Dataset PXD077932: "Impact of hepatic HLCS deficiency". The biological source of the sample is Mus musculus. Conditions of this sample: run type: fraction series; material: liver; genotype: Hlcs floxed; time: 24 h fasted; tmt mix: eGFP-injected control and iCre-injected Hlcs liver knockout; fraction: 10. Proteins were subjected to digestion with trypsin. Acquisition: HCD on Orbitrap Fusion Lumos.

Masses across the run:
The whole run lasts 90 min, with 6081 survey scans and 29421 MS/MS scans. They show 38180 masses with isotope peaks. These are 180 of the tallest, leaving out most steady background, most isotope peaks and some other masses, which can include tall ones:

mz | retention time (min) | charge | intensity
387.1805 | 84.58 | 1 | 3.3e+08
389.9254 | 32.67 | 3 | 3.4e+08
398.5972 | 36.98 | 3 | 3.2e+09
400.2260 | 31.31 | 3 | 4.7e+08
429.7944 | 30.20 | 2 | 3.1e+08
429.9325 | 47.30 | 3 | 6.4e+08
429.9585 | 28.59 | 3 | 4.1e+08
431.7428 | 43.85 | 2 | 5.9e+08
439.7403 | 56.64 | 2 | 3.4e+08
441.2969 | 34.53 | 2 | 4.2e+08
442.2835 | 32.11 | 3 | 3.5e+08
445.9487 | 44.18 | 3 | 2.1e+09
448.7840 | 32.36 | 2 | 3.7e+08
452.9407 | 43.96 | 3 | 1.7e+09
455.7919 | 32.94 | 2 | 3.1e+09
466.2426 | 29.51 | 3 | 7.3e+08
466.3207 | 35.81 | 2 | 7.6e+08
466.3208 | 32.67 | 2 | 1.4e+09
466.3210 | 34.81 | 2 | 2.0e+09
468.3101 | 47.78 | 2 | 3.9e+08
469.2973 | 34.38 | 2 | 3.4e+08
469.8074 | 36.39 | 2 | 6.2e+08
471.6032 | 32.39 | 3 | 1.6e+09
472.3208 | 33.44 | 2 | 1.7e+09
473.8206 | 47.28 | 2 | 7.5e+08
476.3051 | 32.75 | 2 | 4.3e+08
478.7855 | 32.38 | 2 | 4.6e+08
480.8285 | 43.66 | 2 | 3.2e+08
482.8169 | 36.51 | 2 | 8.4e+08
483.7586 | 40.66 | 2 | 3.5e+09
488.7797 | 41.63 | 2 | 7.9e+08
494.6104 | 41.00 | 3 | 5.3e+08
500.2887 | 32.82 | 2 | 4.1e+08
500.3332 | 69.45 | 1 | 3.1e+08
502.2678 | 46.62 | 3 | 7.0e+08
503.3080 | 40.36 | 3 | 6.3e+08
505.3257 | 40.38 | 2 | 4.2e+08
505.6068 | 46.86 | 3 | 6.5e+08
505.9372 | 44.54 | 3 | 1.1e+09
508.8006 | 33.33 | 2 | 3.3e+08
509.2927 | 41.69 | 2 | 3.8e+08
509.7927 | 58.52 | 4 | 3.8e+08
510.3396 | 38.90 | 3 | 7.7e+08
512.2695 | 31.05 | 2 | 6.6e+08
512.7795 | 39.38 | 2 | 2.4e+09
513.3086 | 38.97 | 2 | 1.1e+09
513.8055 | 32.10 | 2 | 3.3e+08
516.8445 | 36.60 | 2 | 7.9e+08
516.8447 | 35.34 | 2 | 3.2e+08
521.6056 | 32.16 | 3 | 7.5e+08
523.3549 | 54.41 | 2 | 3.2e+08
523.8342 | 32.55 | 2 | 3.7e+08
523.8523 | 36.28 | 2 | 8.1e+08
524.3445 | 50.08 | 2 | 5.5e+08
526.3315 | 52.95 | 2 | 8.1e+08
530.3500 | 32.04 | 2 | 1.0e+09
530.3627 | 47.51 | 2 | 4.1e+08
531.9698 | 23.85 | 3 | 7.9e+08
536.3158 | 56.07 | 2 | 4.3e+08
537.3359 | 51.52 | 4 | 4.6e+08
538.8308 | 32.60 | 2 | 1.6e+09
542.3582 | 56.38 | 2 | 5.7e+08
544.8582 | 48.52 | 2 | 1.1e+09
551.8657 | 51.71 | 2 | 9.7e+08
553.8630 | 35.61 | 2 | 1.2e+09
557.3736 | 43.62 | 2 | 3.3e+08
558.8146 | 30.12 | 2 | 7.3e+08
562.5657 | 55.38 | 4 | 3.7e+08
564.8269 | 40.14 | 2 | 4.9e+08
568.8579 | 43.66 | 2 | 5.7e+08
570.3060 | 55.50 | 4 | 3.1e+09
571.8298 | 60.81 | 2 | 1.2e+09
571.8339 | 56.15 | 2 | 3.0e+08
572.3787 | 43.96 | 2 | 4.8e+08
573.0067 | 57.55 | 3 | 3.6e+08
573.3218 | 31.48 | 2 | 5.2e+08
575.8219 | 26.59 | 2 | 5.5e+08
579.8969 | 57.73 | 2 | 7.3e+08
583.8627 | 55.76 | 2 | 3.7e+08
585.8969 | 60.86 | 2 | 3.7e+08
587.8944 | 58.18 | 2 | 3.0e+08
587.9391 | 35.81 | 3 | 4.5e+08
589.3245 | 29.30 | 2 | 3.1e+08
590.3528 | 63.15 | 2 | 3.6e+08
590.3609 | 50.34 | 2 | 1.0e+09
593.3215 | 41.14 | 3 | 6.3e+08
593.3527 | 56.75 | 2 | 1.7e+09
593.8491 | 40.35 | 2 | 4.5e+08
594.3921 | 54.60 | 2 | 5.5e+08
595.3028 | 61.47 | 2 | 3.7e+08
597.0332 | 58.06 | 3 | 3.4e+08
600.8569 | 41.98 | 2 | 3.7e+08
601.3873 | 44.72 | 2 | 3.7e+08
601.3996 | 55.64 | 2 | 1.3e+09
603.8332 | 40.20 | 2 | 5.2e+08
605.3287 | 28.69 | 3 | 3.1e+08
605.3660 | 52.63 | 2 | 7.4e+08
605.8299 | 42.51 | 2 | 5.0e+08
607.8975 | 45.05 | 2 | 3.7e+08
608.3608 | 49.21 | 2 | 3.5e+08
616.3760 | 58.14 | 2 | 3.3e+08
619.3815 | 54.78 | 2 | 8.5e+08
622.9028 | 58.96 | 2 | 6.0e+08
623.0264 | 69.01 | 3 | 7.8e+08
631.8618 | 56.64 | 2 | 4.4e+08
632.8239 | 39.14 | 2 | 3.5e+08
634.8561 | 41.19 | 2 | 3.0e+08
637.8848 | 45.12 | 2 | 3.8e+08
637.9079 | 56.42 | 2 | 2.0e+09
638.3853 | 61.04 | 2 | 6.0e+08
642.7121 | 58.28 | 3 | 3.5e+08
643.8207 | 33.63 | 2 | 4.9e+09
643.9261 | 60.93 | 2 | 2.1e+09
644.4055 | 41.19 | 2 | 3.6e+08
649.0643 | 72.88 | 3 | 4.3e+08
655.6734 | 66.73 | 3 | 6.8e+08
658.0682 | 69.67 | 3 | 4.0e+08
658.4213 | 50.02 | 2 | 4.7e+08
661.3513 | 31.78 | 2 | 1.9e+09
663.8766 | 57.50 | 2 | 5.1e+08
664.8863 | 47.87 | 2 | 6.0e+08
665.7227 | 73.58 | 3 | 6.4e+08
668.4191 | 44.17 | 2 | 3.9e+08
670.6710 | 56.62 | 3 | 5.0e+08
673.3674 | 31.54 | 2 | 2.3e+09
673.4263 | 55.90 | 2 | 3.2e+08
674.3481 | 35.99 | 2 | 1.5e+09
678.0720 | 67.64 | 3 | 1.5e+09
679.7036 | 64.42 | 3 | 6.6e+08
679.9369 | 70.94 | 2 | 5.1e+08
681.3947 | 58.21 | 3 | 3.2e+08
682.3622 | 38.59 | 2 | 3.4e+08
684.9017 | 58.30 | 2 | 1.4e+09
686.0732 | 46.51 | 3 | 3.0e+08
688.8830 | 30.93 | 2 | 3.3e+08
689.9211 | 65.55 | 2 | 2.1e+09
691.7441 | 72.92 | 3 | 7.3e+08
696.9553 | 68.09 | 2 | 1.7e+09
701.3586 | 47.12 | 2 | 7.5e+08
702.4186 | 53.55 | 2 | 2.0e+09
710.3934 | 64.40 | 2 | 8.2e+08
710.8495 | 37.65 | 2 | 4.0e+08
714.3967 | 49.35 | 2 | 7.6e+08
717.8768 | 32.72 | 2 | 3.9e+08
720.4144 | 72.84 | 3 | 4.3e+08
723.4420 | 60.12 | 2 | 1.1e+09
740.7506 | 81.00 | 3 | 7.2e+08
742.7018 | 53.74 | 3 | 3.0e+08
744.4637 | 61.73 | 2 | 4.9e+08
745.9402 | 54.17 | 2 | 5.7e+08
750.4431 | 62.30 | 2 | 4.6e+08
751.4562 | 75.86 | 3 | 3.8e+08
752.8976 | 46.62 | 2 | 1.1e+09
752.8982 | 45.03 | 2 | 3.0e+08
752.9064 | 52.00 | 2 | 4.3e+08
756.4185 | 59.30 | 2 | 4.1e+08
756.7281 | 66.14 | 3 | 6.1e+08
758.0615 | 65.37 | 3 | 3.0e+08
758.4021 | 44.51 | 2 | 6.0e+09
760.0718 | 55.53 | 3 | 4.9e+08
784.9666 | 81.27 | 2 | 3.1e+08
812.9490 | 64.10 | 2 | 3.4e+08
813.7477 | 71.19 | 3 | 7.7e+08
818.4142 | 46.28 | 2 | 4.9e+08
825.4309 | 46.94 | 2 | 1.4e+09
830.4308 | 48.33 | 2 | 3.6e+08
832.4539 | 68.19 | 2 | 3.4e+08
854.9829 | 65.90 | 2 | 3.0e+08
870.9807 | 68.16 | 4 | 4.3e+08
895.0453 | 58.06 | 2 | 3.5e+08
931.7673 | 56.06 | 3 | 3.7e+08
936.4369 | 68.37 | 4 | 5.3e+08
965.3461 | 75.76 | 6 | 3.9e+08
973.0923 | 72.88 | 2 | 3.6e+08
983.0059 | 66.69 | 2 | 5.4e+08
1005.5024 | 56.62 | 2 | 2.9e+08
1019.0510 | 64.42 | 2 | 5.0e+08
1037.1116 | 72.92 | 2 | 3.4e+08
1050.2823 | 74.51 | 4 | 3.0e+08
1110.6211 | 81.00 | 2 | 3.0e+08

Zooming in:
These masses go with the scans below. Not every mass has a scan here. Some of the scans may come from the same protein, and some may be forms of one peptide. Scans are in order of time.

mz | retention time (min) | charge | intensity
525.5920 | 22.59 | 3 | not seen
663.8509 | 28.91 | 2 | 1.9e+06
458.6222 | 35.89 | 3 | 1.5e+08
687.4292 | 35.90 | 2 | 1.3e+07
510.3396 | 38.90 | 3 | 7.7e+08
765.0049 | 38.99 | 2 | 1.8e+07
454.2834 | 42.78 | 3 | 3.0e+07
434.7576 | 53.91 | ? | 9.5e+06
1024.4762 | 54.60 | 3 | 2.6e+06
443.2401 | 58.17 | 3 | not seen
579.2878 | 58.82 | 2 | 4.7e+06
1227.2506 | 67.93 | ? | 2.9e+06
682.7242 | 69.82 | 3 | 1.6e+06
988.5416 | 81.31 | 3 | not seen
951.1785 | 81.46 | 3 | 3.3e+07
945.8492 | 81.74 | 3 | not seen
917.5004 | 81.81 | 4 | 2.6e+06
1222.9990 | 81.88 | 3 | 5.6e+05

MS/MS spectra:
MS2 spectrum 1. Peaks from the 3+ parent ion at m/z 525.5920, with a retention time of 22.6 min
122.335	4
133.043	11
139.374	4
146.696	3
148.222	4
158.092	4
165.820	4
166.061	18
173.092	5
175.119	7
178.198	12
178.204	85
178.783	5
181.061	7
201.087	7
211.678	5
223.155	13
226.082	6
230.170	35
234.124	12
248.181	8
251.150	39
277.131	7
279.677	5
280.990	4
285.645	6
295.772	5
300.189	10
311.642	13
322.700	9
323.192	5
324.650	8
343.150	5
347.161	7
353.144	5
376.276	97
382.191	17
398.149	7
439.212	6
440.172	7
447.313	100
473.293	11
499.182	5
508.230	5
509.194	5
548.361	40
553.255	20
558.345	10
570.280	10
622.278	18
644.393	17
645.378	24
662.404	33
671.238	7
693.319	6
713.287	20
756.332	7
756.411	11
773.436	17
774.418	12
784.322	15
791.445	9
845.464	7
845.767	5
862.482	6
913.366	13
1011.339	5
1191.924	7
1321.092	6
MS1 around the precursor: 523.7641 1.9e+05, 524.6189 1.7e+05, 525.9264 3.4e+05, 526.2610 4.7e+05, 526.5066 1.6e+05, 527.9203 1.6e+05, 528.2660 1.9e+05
Assignments:
| m/z | ion |
|---|---|
| 376.276 | y(1) +K[TMT6plex] |
| 447.313 | y(2) +A |
| 548.361 | y(3) +T |
| 662.404 | y(4) +N |
| 791.445 | y(5) +E |
| 862.482 | y(6) +A |
| 251.150 | b(2) +IH |
| 382.191 | b(3) +M |
| 439.212 | b(4) +G |
| 553.255 | b(5) +N |
| 277.131 | b(5)++ |
| 713.287 | b(6) +C[Carbamidomethyl] |
| 784.322 | b(7) +A |
| 913.366 | b(8) +E |
| 644.393 | y(4)-H2O |
| 645.378 | y(4)-NH3 |
| 322.700 | y(4)-H2O++ |
| 323.192 | y(4)-NH3++ |
| 773.436 | y(5)-H2O |
| 774.418 | y(5)-NH3 |
| 845.464 | y(6)-NH3 |
| 223.155 | a(2) |
| 756.332 | a(7) |
| 173.092 | int TA |
| 201.087 | int AE |
| 440.172 | int HMGN |
| 133.043 | C(cam) immonium |
| 230.170 | intact tag |
Rank 1: IHMGNC[Carbamidomethyl]AENTAK[TMT6plex]
Confidence: almost certain, 99%
Source protein: Acetyl-CoA acetyltransferase, mitochondrial (Acat1, Q8QZT1)

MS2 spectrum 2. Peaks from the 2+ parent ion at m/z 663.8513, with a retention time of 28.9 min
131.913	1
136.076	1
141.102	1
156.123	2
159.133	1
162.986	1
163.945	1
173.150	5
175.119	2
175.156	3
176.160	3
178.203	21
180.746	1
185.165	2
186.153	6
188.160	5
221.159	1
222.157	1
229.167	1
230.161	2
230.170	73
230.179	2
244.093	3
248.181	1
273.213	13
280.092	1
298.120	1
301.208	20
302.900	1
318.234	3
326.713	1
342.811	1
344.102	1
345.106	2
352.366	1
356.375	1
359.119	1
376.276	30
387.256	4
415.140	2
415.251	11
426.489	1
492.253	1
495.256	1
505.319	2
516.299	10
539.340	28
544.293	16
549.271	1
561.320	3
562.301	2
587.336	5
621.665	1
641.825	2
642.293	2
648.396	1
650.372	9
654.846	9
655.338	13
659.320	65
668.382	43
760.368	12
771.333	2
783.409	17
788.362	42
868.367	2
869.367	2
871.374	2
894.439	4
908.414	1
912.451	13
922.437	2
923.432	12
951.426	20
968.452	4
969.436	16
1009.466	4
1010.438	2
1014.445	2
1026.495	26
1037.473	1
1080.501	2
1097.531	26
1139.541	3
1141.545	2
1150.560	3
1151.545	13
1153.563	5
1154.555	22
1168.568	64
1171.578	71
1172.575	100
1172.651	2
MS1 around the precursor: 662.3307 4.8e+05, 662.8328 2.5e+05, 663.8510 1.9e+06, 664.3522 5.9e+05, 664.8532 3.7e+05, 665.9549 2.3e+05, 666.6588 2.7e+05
Assignments:
| m/z | ion |
|---|---|
| 376.276 | y(1) +K[TMT6plex] |
| 539.340 | y(2) +Y |
| 668.382 | y(3) +E |
| 783.409 | y(4) +D |
| 912.451 | y(5) +E |
| 1026.495 | y(6) +N |
| 301.208 | b(1) +[TMT6plex]-A |
| 415.251 | b(2) +N |
| 544.293 | b(3) +E |
| 659.320 | b(4) +D |
| 788.362 | b(5) +E |
| 951.426 | b(6) +Y |
| 650.372 | y(3)-H2O |
| 894.439 | y(5)-H2O |
| 1009.466 | y(6)-NH3 |
| 642.293 | b(4)-NH3 |
| 771.333 | b(5)-NH3 |
| 273.213 | a(1) |
| 387.256 | a(2) |
| 516.299 | a(3) |
| 760.368 | a(5) |
| 923.432 | a(6) |
| 654.846 | parent-H2O++ |
| 655.338 | parent-NH3++ |
| 244.093 | int NE |
| 359.119 | int NED |
| 136.076 | Y immonium |
| 230.170 | intact tag |
Rank 1: [TMT6plex]-ANEDEYK[TMT6plex]
Confidence: almost certain, 99%
Source protein: Peroxisomal carnitine O-octanoyltransferase (Crot, Q9DC50)

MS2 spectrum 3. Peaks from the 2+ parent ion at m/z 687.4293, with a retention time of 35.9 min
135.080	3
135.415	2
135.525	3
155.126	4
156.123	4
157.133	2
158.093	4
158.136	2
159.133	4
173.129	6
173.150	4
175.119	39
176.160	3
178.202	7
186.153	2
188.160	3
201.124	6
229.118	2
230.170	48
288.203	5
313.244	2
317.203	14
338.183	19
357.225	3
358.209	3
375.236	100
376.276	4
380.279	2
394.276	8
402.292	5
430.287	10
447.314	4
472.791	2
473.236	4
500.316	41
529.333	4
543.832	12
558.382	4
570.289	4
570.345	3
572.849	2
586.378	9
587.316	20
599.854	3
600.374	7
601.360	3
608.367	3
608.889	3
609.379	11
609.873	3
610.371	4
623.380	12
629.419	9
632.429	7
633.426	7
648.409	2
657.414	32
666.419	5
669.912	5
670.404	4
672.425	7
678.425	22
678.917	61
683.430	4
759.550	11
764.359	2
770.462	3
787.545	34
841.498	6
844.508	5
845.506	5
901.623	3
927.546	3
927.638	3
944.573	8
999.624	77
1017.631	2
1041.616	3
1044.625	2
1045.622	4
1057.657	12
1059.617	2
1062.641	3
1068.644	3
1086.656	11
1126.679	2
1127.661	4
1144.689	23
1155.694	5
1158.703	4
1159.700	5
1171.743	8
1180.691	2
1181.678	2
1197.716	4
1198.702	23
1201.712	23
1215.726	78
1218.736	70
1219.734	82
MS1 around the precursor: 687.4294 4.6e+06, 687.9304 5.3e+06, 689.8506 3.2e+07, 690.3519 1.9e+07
Assignments:
| m/z | ion |
|---|---|
| 175.119 | y(1) +R |
| 288.203 | y(2) +I |
| 375.236 | y(3) +S |
| 587.316 | y(5) +PD |
| 944.573 | y(6) +K[TMT6plex] |
| 472.791 | y(6)++ |
| 1057.657 | y(7) +L |
| 529.333 | y(7)++ |
| 317.203 | b(1) +[TMT6plex]-S |
| 430.287 | b(2) +L |
| 787.545 | b(3) +K[TMT6plex] |
| 999.624 | b(5) +PD |
| 500.316 | b(5)++ |
| 1086.656 | b(6) +S |
| 543.832 | b(6)++ |
| 600.374 | b(7)++ +I |
| 158.093 | y(1)-NH3 |
| 357.225 | y(3)-H2O |
| 358.209 | y(3)-NH3 |
| 473.236 | y(4)-NH3 |
| 570.289 | y(5)-NH3 |
| 927.546 | y(6)-NH3 |
| 1068.644 | b(6)-H2O |
| 402.292 | a(2) |
| 759.550 | a(3) |
| 678.425 | parent-H2O++ |
| 678.917 | parent-NH3++ |
| 173.129 | int SI-CO |
| 201.124 | int SI |
| 570.345 | int K[TMT6plex]PD |
| 683.430 | int LK[TMT6plex]PD |
| 230.170 | intact tag |
Rank 1: [TMT6plex]-SLK[TMT6plex]PDSIR
Confidence: almost certain, 99%
Source protein: Aflatoxin B1 aldehyde reductase member 2 (Akr7a2, Q8CG76)

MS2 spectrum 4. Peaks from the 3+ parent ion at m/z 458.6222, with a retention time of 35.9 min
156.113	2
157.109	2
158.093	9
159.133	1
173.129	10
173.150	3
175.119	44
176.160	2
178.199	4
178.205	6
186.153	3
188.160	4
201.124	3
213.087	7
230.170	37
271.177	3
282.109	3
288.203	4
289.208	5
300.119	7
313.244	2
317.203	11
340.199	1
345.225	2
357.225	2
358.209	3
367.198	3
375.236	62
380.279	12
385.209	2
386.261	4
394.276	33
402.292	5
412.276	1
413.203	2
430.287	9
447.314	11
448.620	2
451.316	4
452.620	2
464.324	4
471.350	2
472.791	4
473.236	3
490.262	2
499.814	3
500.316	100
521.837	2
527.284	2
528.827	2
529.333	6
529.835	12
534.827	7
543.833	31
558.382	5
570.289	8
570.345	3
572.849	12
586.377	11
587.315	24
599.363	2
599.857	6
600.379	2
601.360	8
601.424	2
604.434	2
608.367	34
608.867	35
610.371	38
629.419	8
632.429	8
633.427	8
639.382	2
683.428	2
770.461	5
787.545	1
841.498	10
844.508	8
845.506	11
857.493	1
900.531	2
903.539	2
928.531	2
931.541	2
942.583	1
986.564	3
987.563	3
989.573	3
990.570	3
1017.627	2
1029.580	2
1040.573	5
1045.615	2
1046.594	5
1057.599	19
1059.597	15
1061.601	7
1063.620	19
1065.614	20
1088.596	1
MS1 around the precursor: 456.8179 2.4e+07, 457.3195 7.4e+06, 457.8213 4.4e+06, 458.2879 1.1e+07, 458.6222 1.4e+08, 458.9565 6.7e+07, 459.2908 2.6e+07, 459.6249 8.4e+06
Same neutral mass as scan 3, at another charge and at about the same time. Shared peaks include scan 3's b(6)++, b(7)++, y(1), y(2), y(3), y(5), y(6)++ and y(7)++.
Assignments:
| m/z | ion |
|---|---|
| 175.119 | y(1) +R |
| 288.203 | y(2) +I |
| 375.236 | y(3) +S |
| 490.262 | y(4) +D |
| 587.315 | y(5) +P |
| 472.791 | y(6)++ +K[TMT6plex] |
| 529.333 | y(7)++ +L |
| 317.203 | b(1) +[TMT6plex]-S |
| 430.287 | b(2) +L |
| 787.545 | b(3) +K[TMT6plex] |
| 394.276 | b(3)++ |
| 500.316 | b(5)++ +PD |
| 543.833 | b(6)++ +S |
| 600.379 | b(7)++ +I |
| 157.109 | y(1)-H2O |
| 158.093 | y(1)-NH3 |
| 271.177 | y(2)-NH3 |
| 357.225 | y(3)-H2O |
| 358.209 | y(3)-NH3 |
| 473.236 | y(4)-NH3 |
| 570.289 | y(5)-NH3 |
| 412.276 | b(2)-H2O |
| 534.827 | b(6)-H2O++ |
| 289.208 | a(1) |
| 402.292 | a(2) |
| 452.620 | parent-H2O+++ |
| 173.129 | int SI-CO |
| 201.124 | int SI |
| 213.087 | int PD |
| 282.109 | int PDS-H2O |
| 300.119 | int PDS |
| 413.203 | int PDSI |
| 471.350 | int LK[TMT6plex] |
| 570.345 | int K[TMT6plex]PD |
| 683.428 | int LK[TMT6plex]PD |
| 230.170 | intact tag |
Rank 1: [TMT6plex]-SLK[TMT6plex]PDSIR
Confidence: almost certain, 99%
Source protein: Aflatoxin B1 aldehyde reductase member 2 (Akr7a2, Q8CG76)

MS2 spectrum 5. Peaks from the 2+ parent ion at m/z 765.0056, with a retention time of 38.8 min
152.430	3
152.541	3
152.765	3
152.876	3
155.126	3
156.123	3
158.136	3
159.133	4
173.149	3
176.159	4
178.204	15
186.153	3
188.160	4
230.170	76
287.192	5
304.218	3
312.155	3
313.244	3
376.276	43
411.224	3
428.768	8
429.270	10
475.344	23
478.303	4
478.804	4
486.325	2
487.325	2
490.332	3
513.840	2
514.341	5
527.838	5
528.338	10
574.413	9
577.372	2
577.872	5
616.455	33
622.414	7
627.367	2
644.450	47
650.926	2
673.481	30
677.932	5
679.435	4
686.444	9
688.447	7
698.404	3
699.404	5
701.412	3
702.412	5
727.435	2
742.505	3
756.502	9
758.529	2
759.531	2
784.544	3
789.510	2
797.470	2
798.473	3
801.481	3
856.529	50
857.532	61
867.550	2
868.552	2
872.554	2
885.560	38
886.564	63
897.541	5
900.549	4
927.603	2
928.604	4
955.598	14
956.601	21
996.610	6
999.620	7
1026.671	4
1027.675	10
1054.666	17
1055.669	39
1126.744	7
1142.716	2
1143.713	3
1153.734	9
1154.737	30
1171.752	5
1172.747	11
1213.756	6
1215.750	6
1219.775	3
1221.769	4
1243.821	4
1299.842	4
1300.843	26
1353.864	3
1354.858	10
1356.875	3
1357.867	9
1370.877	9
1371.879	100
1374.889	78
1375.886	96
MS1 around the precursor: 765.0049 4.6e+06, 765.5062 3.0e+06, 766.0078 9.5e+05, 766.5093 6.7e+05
Assignments:
| m/z | ion |
|---|---|
| 376.276 | y(1) +K[TMT6plex] |
| 475.344 | y(2) +V |
| 574.413 | y(3) +V |
| 673.481 | y(4) +V |
| 885.560 | y(6) +PD |
| 287.192 | b(1) +[TMT6plex]-G |
| 644.450 | b(2) +K[TMT6plex] |
| 856.529 | b(4) +PD |
| 428.768 | b(4)++ |
| 955.598 | b(5) +V |
| 478.303 | b(5)++ |
| 1054.666 | b(6) +V |
| 527.838 | b(6)++ |
| 1153.734 | b(7) +V |
| 577.372 | b(7)++ |
| 867.550 | y(6)-H2O |
| 616.455 | a(2) |
| 927.603 | a(5) |
| 1026.671 | a(6) |
| 312.155 | int PDV |
| 411.224 | int PDVV |
| 230.170 | intact tag |
| 478.804 | b(5)++ M+1 |
| 868.552 | y(6)-H2O M+1 |
Rank 1: [TMT6plex]-GK[TMT6plex]PDVVVK[TMT6plex]
Confidence: almost certain, 99%
Source protein: Acetyl-CoA acetyltransferase, mitochondrial (Acat1, Q8QZT1)

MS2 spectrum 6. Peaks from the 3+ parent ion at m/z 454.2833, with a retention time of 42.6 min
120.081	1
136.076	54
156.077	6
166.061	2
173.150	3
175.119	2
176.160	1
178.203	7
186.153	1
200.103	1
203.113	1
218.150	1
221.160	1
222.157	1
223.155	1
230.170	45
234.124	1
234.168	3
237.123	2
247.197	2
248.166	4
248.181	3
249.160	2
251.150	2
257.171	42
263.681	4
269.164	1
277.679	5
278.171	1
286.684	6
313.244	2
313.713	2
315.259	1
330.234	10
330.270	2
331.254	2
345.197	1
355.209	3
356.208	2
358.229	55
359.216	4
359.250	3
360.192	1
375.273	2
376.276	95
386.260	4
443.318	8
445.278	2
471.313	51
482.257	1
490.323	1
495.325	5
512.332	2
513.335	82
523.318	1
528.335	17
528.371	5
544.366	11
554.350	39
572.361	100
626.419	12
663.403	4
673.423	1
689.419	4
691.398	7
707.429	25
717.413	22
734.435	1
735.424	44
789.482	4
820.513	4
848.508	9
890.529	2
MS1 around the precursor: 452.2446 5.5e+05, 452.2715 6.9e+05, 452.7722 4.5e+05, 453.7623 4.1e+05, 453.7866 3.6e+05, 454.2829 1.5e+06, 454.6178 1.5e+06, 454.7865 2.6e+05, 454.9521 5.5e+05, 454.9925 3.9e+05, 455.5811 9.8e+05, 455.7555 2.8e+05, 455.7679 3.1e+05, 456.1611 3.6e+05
Assignments:
| m/z | ion |
|---|---|
| 376.276 | y(1) +K[TMT6plex] |
| 513.335 | y(2) +H |
| 257.171 | y(2)++ |
| 626.419 | y(3) +I |
| 313.713 | y(3)++ |
| 789.482 | y(4) +Y |
| 890.529 | y(5) +T |
| 358.229 | b(1) +[TMT6plex]-Q |
| 471.313 | b(2) +L |
| 572.361 | b(3) +T |
| 735.424 | b(4) +Y |
| 848.508 | b(5) +I |
| 359.250 | y(1)-NH3 |
| 495.325 | y(2)-H2O |
| 554.350 | b(3)-H2O |
| 717.413 | b(4)-H2O |
| 330.234 | a(1) |
| 443.318 | a(2) |
| 544.366 | a(3) |
| 707.429 | a(4) |
| 820.513 | a(5) |
| 223.155 | int IH-CO |
| 251.150 | int IH |
| 136.076 | Y immonium |
| 230.170 | intact tag |
Rank 1: [TMT6plex]-QLTYIHK[TMT6plex]
Confidence: almost certain, 99%
Source protein: Peroxisomal carnitine O-octanoyltransferase (Crot, Q9DC50)

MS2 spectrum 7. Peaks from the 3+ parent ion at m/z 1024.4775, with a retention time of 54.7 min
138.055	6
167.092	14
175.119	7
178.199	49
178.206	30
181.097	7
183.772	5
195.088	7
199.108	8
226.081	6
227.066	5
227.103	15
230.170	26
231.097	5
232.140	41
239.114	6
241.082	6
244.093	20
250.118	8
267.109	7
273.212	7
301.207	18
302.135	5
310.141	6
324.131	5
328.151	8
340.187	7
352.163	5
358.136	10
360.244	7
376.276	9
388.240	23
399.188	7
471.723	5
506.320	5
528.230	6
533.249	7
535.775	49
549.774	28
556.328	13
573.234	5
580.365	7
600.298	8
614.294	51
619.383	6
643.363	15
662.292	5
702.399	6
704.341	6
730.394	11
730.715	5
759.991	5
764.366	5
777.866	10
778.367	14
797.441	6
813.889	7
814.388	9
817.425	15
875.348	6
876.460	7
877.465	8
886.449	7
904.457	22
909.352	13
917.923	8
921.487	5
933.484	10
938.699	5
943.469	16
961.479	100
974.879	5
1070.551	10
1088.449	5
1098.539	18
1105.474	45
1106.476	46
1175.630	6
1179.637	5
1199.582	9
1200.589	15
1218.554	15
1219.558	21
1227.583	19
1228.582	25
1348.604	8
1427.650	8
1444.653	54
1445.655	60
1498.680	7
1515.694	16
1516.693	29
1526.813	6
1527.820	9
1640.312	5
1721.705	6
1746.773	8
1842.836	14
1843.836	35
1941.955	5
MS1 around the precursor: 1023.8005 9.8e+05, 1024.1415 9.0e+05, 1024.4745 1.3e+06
Assignments:
| m/z | ion |
|---|---|
| 175.119 | y(1) +R |
| 232.140 | y(2) +G |
| 533.249 | y(4) +WD |
| 662.292 | y(5) +E |
| 909.352 | y(7) +SC[Carbamidomethyl] |
| 1105.474 | y(9) +PV |
| 1218.554 | y(10) +L |
| 1444.653 | y(12) +PE |
| 1515.694 | y(13) +A |
| 1842.836 | y(16) +PTE |
| 301.207 | b(1) +[TMT6plex]-A |
| 388.240 | b(2) +S |
| 556.328 | b(4) +PA |
| 643.363 | b(5) +S |
| 730.394 | b(6) +S |
| 817.425 | b(7) +S |
| 904.457 | b(8) +S |
| 961.479 | b(9) +G |
| 1098.539 | b(10) +H |
| 549.774 | b(10)++ |
| 1227.583 | b(11) +E |
| 614.294 | b(11)++ |
| 777.866 | b(14)++ +PTE |
| 1088.449 | y(9)-NH3 |
| 886.449 | b(8)-H2O |
| 943.469 | b(9)-H2O |
| 704.341 | b(13)-H2O++ |
| 273.212 | a(1) |
| 360.244 | a(2) |
| 702.399 | a(6) |
| 876.460 | a(8) |
| 933.484 | a(9) |
| 1070.551 | a(10) |
| 1199.582 | a(11) |
| 167.092 | int GH-CO |
| 181.097 | int PT-H2O |
| 195.088 | int GH |
| 199.108 | int PT |
| 227.103 | int EP |
| 231.097 | int TE |
| 239.114 | int HE-CO |
| 267.109 | int HE |
| 302.135 | int TEA |
| 310.141 | int EPT-H2O |
| 324.131 | int GHE |
| 328.151 | int EPT |
| 340.187 | int PEL |
| 399.188 | int PTEA |
| 573.234 | int PVSC[Carbamidomethyl]E |
| 230.170 | intact tag |
| 778.367 | b(14)++ M+1 |
| 877.465 | a(8) M+1 |
| 1106.476 | y(9) M+1 |
| 1200.589 | a(11) M+1 |
| 1219.558 | y(10) M+1 |
| 1228.582 | b(11) M+1 |
| 1445.655 | y(12) M+1 |
| 1516.693 | y(13) M+1 |
| 1843.836 | y(16) M+1 |
Rank 1: [TMT6plex]-ASPASSSSGHEPTEAPELPVSC[Carbamidomethyl]EWDGR via the M+2 peak
Confidence: almost certain, 99%
Source protein: RNA polymerase II subunit A C-terminal domain phosphatase (Ctdp1, Q7TSG2)

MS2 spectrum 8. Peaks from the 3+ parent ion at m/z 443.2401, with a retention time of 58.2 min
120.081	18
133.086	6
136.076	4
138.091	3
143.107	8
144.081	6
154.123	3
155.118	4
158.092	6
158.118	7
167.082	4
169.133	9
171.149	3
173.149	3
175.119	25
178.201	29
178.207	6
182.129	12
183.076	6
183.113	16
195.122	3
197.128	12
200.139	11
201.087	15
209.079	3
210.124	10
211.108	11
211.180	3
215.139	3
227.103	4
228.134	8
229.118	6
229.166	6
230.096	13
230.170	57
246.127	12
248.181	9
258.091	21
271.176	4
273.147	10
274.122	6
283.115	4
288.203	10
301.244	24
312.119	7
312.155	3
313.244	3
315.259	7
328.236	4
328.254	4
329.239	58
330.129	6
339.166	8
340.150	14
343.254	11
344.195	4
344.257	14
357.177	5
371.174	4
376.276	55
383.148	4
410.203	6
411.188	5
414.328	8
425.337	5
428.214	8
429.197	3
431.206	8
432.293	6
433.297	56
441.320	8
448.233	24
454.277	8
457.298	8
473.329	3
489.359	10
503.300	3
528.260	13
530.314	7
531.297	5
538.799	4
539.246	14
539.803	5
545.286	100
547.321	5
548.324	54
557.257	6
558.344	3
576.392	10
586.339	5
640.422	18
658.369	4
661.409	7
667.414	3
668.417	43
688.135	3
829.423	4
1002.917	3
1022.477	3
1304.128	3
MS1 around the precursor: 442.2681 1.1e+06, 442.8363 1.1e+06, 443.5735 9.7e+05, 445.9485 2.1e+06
Assignments:
| m/z | ion |
|---|---|
| 175.119 | y(1) +R |
| 288.203 | y(2) +L |
| 448.233 | y(3) +C[Carbamidomethyl] |
| 545.286 | y(4) +P |
| 273.147 | y(4)++ |
| 658.369 | y(5) +L |
| 228.134 | b(2) +QV |
| 357.177 | b(3) +E |
| 428.214 | b(4) +A |
| 557.257 | b(5) +E |
| 158.092 | y(1)-NH3 |
| 271.176 | y(2)-NH3 |
| 431.206 | y(3)-NH3 |
| 528.260 | y(4)-NH3 |
| 210.124 | b(2)-H2O |
| 211.108 | b(2)-NH3 |
| 339.166 | b(3)-H2O |
| 340.150 | b(3)-NH3 |
| 410.203 | b(4)-H2O |
| 411.188 | b(4)-NH3 |
| 539.246 | b(5)-H2O |
| 200.139 | a(2) |
| 312.119 | int EAE-H2O |
| 330.129 | int EAE |
| 371.174 | int LPC[Carbamidomethyl] |
| 429.197 | int VEAE |
Rank 1: QVEAELLPC[Carbamidomethyl]LR
Confidence: almost certain, 99%
Source protein: Aflatoxin B1 aldehyde reductase member 2 (Akr7a2, Q8CG76)

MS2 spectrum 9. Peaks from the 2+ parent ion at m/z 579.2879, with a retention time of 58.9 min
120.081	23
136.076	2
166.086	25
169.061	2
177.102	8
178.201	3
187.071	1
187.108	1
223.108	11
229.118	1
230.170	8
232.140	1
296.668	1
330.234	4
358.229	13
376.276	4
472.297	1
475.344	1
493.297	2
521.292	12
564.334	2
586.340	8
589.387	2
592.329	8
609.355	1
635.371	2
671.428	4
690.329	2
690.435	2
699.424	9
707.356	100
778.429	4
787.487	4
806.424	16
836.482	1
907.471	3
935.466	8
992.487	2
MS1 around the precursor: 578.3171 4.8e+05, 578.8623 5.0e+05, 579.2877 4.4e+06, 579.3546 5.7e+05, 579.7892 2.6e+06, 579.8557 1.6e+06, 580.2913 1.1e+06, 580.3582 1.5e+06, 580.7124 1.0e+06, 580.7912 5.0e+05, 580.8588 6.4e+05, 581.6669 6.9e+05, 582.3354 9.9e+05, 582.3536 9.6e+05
Assignments:
| m/z | ion |
|---|---|
| 166.086 | y(1) +F |
| 223.108 | y(2) +G |
| 358.229 | b(1) +[TMT6plex]-Q |
| 521.292 | b(2) +Y |
| 592.329 | b(3) +A |
| 707.356 | b(4) +D |
| 806.424 | b(5) +V |
| 935.466 | b(6) +E |
| 992.487 | b(7) +G |
| 690.329 | b(4)-NH3 |
| 330.234 | a(1) |
| 493.297 | a(2) |
| 564.334 | a(3) |
| 778.429 | a(5) |
| 907.471 | a(6) |
| 187.071 | int AD |
| 229.118 | int VE |
| 120.081 | F immonium |
| 136.076 | Y immonium |
| 230.170 | intact tag |
Rank 1: [TMT6plex]-QYADVEGF
Confidence: almost certain, 99%
Source protein: Isoform 2 of Heterogeneous nuclear ribonucleoprotein K (Hnrnpk, P61979-2) (or a close relative)

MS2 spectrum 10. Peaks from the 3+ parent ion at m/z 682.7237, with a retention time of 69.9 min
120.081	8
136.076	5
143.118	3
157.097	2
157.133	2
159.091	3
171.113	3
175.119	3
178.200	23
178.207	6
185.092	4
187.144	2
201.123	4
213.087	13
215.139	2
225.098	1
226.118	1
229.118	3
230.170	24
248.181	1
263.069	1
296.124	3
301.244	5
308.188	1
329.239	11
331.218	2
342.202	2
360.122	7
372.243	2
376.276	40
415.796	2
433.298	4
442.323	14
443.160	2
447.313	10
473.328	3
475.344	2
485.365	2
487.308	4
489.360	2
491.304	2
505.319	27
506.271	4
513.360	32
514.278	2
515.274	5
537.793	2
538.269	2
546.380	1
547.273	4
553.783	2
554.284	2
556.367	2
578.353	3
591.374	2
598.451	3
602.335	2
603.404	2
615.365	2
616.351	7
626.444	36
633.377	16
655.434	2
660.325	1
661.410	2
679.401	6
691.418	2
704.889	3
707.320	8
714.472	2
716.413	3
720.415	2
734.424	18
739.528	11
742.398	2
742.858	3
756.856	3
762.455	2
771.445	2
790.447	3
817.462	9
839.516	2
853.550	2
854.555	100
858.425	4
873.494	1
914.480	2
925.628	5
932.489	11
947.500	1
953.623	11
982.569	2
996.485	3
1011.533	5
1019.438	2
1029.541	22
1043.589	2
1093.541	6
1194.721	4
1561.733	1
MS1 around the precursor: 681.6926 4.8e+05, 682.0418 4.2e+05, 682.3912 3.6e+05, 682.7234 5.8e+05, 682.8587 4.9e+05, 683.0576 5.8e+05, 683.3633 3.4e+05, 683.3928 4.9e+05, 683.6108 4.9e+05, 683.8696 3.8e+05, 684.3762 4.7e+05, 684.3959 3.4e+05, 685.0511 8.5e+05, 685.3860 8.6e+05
Assignments:
| m/z | ion |
|---|---|
| 376.276 | y(1) +K[TMT6plex] |
| 505.319 | y(2) +E |
| 633.377 | y(3) +Q |
| 734.424 | y(4) +T |
| 996.485 | y(6) +DM[Oxidation] |
| 1093.541 | y(7) +P |
| 547.273 | y(7)++ |
| 329.239 | b(1) +[TMT6plex]-V |
| 442.323 | b(2) +L |
| 513.360 | b(3) +A |
| 626.444 | b(4) +L |
| 739.528 | b(5) +L |
| 854.555 | b(6) +D |
| 953.623 | b(7) +V |
| 487.308 | y(2)-H2O |
| 615.365 | y(3)-H2O |
| 616.351 | y(3)-NH3 |
| 308.188 | y(3)-H2O++ |
| 716.413 | y(4)-H2O |
| 817.462 | y(5)-CH4SO |
| 932.489 | y(6)-CH4SO |
| 1029.541 | y(7)-CH4SO |
| 515.274 | y(7)-CH4SO++ |
| 538.269 | y(7)-H2O++ |
| 301.244 | a(1) |
| 485.365 | a(3) |
| 598.451 | a(4) |
| 925.628 | a(7) |
| 185.092 | int PD-CO |
| 201.123 | int LD-CO |
| 213.087 | int PD |
| 229.118 | int LD |
| 263.069 | int DM[Oxidation] |
| 342.202 | int LLD |
| 360.122 | int PDM[Oxidation] |
| 230.170 | intact tag |
Rank 1: [TMT6plex]-VLALLDVPDM[Oxidation]TQEK[TMT6plex]
Confidence: almost certain, 99%
Source protein: Golgi-resident adenosine 3',5'-bisphosphate 3'-phosphatase (Bpnt2, Q80V26)

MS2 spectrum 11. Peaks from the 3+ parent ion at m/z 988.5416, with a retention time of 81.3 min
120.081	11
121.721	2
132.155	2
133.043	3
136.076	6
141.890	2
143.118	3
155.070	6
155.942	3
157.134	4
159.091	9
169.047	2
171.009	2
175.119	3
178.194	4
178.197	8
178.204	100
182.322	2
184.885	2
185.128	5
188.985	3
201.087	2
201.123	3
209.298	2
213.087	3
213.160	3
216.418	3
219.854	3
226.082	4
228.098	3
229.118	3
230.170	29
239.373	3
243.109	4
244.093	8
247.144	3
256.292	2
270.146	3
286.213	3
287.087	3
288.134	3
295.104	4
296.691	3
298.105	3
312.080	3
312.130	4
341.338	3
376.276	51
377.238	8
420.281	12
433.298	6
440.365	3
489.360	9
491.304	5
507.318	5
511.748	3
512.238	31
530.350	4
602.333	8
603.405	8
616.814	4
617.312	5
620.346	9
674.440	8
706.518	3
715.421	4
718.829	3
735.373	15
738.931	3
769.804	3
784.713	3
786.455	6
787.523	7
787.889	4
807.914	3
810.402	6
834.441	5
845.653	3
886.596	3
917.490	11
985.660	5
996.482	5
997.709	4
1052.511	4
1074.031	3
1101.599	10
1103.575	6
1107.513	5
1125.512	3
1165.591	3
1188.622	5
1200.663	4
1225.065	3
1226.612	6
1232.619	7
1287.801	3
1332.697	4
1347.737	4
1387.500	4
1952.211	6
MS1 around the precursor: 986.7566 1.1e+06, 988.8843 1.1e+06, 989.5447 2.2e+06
Assignments:
| m/z | ion |
|---|---|
| 376.276 | y(1) +K[TMT6plex] |
| 489.360 | y(2) +I |
| 603.405 | y(3) +N |
| 674.440 | y(4) +A |
| 787.523 | y(5) +L |
| 886.596 | y(6) +V |
| 985.660 | y(7) +V |
| 602.333 | b(3) +K[TMT6plex]ED |
| 715.421 | b(4) +I |
| 786.455 | b(5) +A |
| 917.490 | b(6) +M |
| 1103.575 | b(7) +W |
| 1232.619 | b(8) +E |
| 616.814 | b(8)++ |
| 787.889 | b(11)++ +VNE |
| 120.081 | F immonium |
| 159.091 | W immonium |
| 230.170 | intact tag |
| 617.312 | b(8)++ M+1 |
Rank 1: K[TMT6plex]EDIAMWEVNEAFSVVVLANIK[TMT6plex]
Confidence: more likely than not, 75%
Alternative assignments: [TMT6plex]-KEDIAMWEVNEAFSVVVLANIK[TMT6plex], less likely, 15%
Too few site-determining ions to place the modification firmly.
Source protein: Acetyl-CoA acetyltransferase, mitochondrial (Acat1, Q8QZT1)

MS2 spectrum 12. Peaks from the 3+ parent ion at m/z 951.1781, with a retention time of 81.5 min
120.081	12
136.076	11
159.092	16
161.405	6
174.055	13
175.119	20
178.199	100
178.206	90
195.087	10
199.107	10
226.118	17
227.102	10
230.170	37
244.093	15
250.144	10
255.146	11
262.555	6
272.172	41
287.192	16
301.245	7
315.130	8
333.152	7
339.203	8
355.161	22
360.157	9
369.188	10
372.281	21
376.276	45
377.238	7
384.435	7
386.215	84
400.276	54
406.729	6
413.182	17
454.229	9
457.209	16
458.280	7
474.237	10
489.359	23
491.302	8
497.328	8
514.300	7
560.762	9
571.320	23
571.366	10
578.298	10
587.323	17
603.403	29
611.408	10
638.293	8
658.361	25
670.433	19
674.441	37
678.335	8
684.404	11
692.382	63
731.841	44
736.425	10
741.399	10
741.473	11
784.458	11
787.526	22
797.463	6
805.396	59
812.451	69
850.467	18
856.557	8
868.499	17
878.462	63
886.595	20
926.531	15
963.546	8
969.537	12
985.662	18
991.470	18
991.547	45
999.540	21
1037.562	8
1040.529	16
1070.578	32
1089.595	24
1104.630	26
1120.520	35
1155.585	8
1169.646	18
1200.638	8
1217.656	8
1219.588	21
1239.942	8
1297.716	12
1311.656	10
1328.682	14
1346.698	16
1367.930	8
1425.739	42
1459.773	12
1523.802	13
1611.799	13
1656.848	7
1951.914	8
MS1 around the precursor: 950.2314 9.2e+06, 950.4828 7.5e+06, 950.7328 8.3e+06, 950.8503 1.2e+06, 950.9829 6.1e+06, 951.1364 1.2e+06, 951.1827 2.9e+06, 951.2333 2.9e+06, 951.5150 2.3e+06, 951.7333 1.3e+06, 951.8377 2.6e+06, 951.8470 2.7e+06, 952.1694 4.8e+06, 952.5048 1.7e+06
Assignments:
| m/z | ion |
|---|---|
| 376.276 | y(1) +K[TMT6plex] |
| 489.359 | y(2) +I |
| 603.403 | y(3) +N |
| 674.441 | y(4) +A |
| 787.526 | y(5) +L |
| 886.595 | y(6) +V |
| 985.662 | y(7) +V |
| 474.237 | b(2) +[TMT6plex]-ED |
| 587.323 | b(3) +I |
| 658.361 | b(4) +A |
| 805.396 | b(5) +M[Oxidation] |
| 991.470 | b(6) +W |
| 1120.520 | b(7) +E |
| 1219.588 | b(8) +V |
| 741.399 | b(5)-CH4SO |
| 1155.585 | b(8)-CH4SO |
| 315.130 | int NEA |
| 120.081 | F immonium |
| 159.092 | W immonium |
| 230.170 | intact tag |
Rank 1: [TMT6plex]-EDIAM[Oxidation]WEVNEAFSVVVLANIK[TMT6plex]
Confidence: almost certain, 99%
Source protein: Acetyl-CoA acetyltransferase, mitochondrial (Acat1, Q8QZT1)
Apparently also in the isolation window: [TMT6plex]-VEIVAINDPFIDLNYM[Oxidation]VYMFQYDSTHGK[TMT6plex] [z=4] - b(2) 458.280, b(3) 571.366, b(4) 670.433, b(5) 741.473, y(9) 1311.656

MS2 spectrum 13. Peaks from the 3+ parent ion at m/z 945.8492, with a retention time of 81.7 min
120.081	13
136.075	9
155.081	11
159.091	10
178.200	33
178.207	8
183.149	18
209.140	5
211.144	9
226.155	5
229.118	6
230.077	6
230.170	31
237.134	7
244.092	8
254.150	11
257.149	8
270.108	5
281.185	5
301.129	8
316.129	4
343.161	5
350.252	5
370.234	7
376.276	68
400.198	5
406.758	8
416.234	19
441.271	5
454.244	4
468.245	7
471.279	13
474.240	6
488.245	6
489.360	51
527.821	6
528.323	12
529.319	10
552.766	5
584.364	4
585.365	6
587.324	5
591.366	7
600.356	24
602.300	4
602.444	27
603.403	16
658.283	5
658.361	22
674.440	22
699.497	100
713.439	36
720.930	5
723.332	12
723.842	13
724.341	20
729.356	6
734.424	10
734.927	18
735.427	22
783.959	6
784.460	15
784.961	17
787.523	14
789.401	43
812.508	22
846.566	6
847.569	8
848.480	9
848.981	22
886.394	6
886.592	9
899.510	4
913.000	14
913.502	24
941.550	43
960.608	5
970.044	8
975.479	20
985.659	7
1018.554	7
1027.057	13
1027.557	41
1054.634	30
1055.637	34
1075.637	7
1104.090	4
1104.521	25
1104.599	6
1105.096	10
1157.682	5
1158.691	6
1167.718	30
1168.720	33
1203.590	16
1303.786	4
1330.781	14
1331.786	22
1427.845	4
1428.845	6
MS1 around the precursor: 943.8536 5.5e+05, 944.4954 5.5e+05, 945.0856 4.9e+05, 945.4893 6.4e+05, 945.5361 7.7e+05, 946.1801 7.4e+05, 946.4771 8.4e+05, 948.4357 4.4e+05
Against scan 12, the neutral mass is about 15.99 Da lighter. Shared peaks include that scan's b(4), y(1), y(2), y(3), y(4), y(5), y(6) and y(7). Moved by the same mass: that scan's b(5) to 789.401, b(6) to 975.479, b(7) to 1104.521, b(8) to 1203.590.
Assignments:
| m/z | ion |
|---|---|
| 376.276 | y(1) +K[TMT6plex] |
| 489.360 | y(2) +I |
| 603.403 | y(3) +N |
| 674.440 | y(4) +A |
| 787.523 | y(5) +L |
| 886.592 | y(6) +V |
| 985.659 | y(7) +V |
| 474.240 | b(2) +[TMT6plex]-ED |
| 587.324 | b(3) +I |
| 658.361 | b(4) +A |
| 789.401 | b(5) +M |
| 975.479 | b(6) +W |
| 1104.521 | b(7) +E |
| 1203.590 | b(8) +V |
| 343.161 | int EVN |
| 120.081 | F immonium |
| 159.091 | W immonium |
| 230.170 | intact tag |
Rank 1: [TMT6plex]-EDIAMWEVNEAFSVVVLANIK[TMT6plex]
Confidence: almost certain, 99%
Source protein: Acetyl-CoA acetyltransferase, mitochondrial (Acat1, Q8QZT1)

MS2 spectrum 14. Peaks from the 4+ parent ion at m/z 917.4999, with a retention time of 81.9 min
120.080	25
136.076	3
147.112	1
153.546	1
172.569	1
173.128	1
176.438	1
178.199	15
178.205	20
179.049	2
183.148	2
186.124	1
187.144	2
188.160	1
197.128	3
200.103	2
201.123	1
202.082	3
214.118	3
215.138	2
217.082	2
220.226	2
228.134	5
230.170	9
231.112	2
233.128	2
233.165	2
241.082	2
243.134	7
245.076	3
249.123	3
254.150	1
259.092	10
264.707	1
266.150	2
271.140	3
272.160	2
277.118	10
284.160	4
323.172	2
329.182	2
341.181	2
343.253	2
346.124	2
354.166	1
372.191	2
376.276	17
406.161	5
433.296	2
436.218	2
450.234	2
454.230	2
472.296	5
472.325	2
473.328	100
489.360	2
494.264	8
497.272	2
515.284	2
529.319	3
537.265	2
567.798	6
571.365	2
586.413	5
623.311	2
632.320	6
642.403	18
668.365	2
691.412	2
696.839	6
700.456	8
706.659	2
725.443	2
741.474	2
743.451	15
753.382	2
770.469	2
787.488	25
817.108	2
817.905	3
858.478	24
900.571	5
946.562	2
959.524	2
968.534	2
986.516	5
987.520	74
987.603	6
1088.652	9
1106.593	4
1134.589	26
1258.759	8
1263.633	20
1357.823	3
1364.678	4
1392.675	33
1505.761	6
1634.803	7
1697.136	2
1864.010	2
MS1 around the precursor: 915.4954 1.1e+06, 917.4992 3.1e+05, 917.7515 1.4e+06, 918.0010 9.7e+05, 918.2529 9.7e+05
Assignments:
| m/z | ion |
|---|---|
| 376.276 | y(1) +K[TMT6plex] |
| 473.328 | y(2) +P |
| 586.413 | y(3) +L |
| 700.456 | y(4) +N |
| 787.488 | y(5) +S |
| 900.571 | y(6) +I |
| 987.603 | y(7) +S |
| 1088.652 | y(8) +T |
| 1258.759 | y(10) +GL |
| 1357.823 | y(11) +V |
| 343.253 | b(1) +[TMT6plex]-I |
| 472.296 | b(2) +E |
| 529.319 | b(3) +G |
| 642.403 | b(4) +L |
| 743.451 | b(5) +T |
| 858.478 | b(6) +D |
| 987.520 | b(7) +E |
| 1134.589 | b(8) +F |
| 1263.633 | b(9) +E |
| 1392.675 | b(10) +E |
| 1505.761 | b(11) +L |
| 1634.803 | b(12) +E |
| 725.443 | b(5)-H2O |
| 959.524 | a(7) |
| 1106.593 | a(8) |
| 1364.678 | a(10) |
| 173.128 | int LS-CO |
| 186.124 | int NV-CO |
| 187.144 | int LT-CO |
| 197.128 | int LT-H2O |
| 201.123 | int LS |
| 202.082 | int SN |
| 214.118 | int NV |
| 215.138 | int LT |
| 217.082 | int TD |
| 228.134 | int IN |
| 241.082 | int EE-H2O |
| 243.134 | int EL |
| 245.076 | int DE |
| 249.123 | int EF-CO |
| 254.150 | int GLT-H2O |
| 259.092 | int EE |
| 271.140 | int NVG |
| 272.160 | int GLT |
| 277.118 | int EF |
| 329.182 | int TIN |
| 346.124 | int TDE |
| 406.161 | int EFE |
| 120.080 | F immonium |
| 230.170 | intact tag |
Rank 1: [TMT6plex]-IEGLTDEFEELEFLSTINVGLTSISNLPK[TMT6plex]
Confidence: almost certain, 99%
Source protein: Acidic leucine-rich nuclear phosphoprotein 32 family member A (Anp32a, O35381)

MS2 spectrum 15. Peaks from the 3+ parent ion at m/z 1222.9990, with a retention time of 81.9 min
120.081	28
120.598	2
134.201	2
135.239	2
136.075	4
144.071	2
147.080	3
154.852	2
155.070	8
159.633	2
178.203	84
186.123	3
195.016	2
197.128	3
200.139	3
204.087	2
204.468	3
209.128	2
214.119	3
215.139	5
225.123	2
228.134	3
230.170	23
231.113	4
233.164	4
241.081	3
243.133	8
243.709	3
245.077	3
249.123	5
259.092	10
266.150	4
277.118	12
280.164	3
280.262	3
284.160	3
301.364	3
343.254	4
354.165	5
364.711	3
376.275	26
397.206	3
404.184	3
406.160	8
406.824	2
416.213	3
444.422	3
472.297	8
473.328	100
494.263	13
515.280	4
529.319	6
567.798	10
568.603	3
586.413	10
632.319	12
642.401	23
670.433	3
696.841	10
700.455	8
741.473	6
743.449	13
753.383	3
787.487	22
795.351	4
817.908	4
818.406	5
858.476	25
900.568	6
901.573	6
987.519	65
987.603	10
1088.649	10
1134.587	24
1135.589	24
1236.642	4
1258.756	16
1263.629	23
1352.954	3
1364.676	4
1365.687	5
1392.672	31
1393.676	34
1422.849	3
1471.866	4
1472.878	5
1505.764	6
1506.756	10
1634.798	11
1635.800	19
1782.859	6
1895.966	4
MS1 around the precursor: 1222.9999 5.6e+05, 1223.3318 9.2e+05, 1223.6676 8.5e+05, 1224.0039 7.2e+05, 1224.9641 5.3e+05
Same neutral mass as scan 14, in a different charge state and at about the same time. Recurring here: that scan's y(2), y(3), y(4), y(5), y(6), y(7), y(8) and y(10).
Assignments:
| m/z | ion |
|---|---|
| 376.275 | y(1) +K[TMT6plex] |
| 473.328 | y(2) +P |
| 586.413 | y(3) +L |
| 700.455 | y(4) +N |
| 787.487 | y(5) +S |
| 900.568 | y(6) +I |
| 987.603 | y(7) +S |
| 1088.649 | y(8) +T |
| 1258.756 | y(10) +GL |
| 1471.866 | y(12) +NV |
| 343.254 | b(1) +[TMT6plex]-I |
| 472.297 | b(2) +E |
| 529.319 | b(3) +G |
| 642.401 | b(4) +L |
| 743.449 | b(5) +T |
| 858.476 | b(6) +D |
| 987.519 | b(7) +E |
| 1134.587 | b(8) +F |
| 1263.629 | b(9) +E |
| 1392.672 | b(10) +E |
| 1505.764 | b(11) +L |
| 1634.798 | b(12) +E |
| 1364.676 | a(10) |
| 186.123 | int NV-CO |
| 197.128 | int LT-H2O |
| 200.139 | int IN-CO |
| 214.119 | int NV |
| 215.139 | int LT |
| 225.123 | int EL-H2O |
| 228.134 | int IN |
| 241.081 | int EE-H2O |
| 243.133 | int EL |
| 245.077 | int DE |
| 249.123 | int EF-CO |
| 259.092 | int EE |
| 277.118 | int EF |
| 406.160 | int EFE |
| 416.213 | int STIN |
| 120.081 | F immonium |
| 230.170 | intact tag |
| 901.573 | y(6) M+1 |
| 1135.589 | b(8) M+1 |
| 1365.687 | a(10) M+1 |
| 1393.676 | b(10) M+1 |
| 1472.878 | y(12) M+1 |
| 1506.756 | b(11) M+1 |
| 1635.800 | b(12) M+1 |
Rank 1: [TMT6plex]-IEGLTDEFEELEFLSTINVGLTSISNLPK[TMT6plex]
Confidence: almost certain, 99%
Source protein: Acidic leucine-rich nuclear phosphoprotein 32 family member A (Anp32a, O35381)

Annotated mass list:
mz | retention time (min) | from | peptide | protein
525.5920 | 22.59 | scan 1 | IHMGNC[Carbamidomethyl]AENTAK[TMT6plex] | Acat1
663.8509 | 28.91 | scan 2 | [TMT6plex]-ANEDEYK[TMT6plex] | Crot
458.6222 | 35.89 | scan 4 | [TMT6plex]-SLK[TMT6plex]PDSIR | Akr7a2
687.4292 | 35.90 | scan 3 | [TMT6plex]-SLK[TMT6plex]PDSIR | Akr7a2
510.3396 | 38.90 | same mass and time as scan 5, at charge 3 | [TMT6plex]-GK[TMT6plex]PDVVVK[TMT6plex] | Acat1
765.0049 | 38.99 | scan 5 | [TMT6plex]-GK[TMT6plex]PDVVVK[TMT6plex] | Acat1
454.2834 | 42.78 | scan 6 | [TMT6plex]-QLTYIHK[TMT6plex] | Crot
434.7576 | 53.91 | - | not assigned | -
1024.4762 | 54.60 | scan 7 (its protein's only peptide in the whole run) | [TMT6plex]-ASPASSSSGHEPTEAPELPVSC[Carbamidomethyl]EWDGR via the M+2 peak | Ctdp1 (rests on one peptide)
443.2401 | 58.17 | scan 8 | QVEAELLPC[Carbamidomethyl]LR | Akr7a2
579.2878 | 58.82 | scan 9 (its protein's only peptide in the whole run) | [TMT6plex]-QYADVEGF | Hnrnpk (or a close relative) (rests on one peptide)
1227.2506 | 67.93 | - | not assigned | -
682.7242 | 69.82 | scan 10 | [TMT6plex]-VLALLDVPDM[Oxidation]TQEK[TMT6plex] | Bpnt2
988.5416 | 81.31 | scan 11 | K[TMT6plex]EDIAMWEVNEAFSVVVLANIK[TMT6plex] (site uncertain) | Acat1
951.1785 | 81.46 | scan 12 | [TMT6plex]-EDIAM[Oxidation]WEVNEAFSVVVLANIK[TMT6plex] | Acat1
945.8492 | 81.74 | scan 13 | [TMT6plex]-EDIAMWEVNEAFSVVVLANIK[TMT6plex] | Acat1
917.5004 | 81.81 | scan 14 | [TMT6plex]-IEGLTDEFEELEFLSTINVGLTSISNLPK[TMT6plex] | Anp32a
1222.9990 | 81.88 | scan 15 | [TMT6plex]-IEGLTDEFEELEFLSTINVGLTSISNLPK[TMT6plex] | Anp32a

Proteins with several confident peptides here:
- Scans 1, 5, 11, 12 and 13: 4 peptides of Acetyl-CoA acetyltransferase, mitochondrial (Acat1, Q8QZT1). These scans cover residues 188-199, 241-248 and 341-362 of its 424 residues.
- Scans 2 and 6: 2 peptides of Peroxisomal carnitine O-octanoyltransferase (Crot, Q9DC50). These scans cover residues 43-49 and 220-226 of its 612 residues.
- Scans 3, 4 and 8: 2 peptides of Aflatoxin B1 aldehyde reductase member 2 (Akr7a2, Q8CG76). These scans cover residues 121-128 and 214-224 of its 367 residues.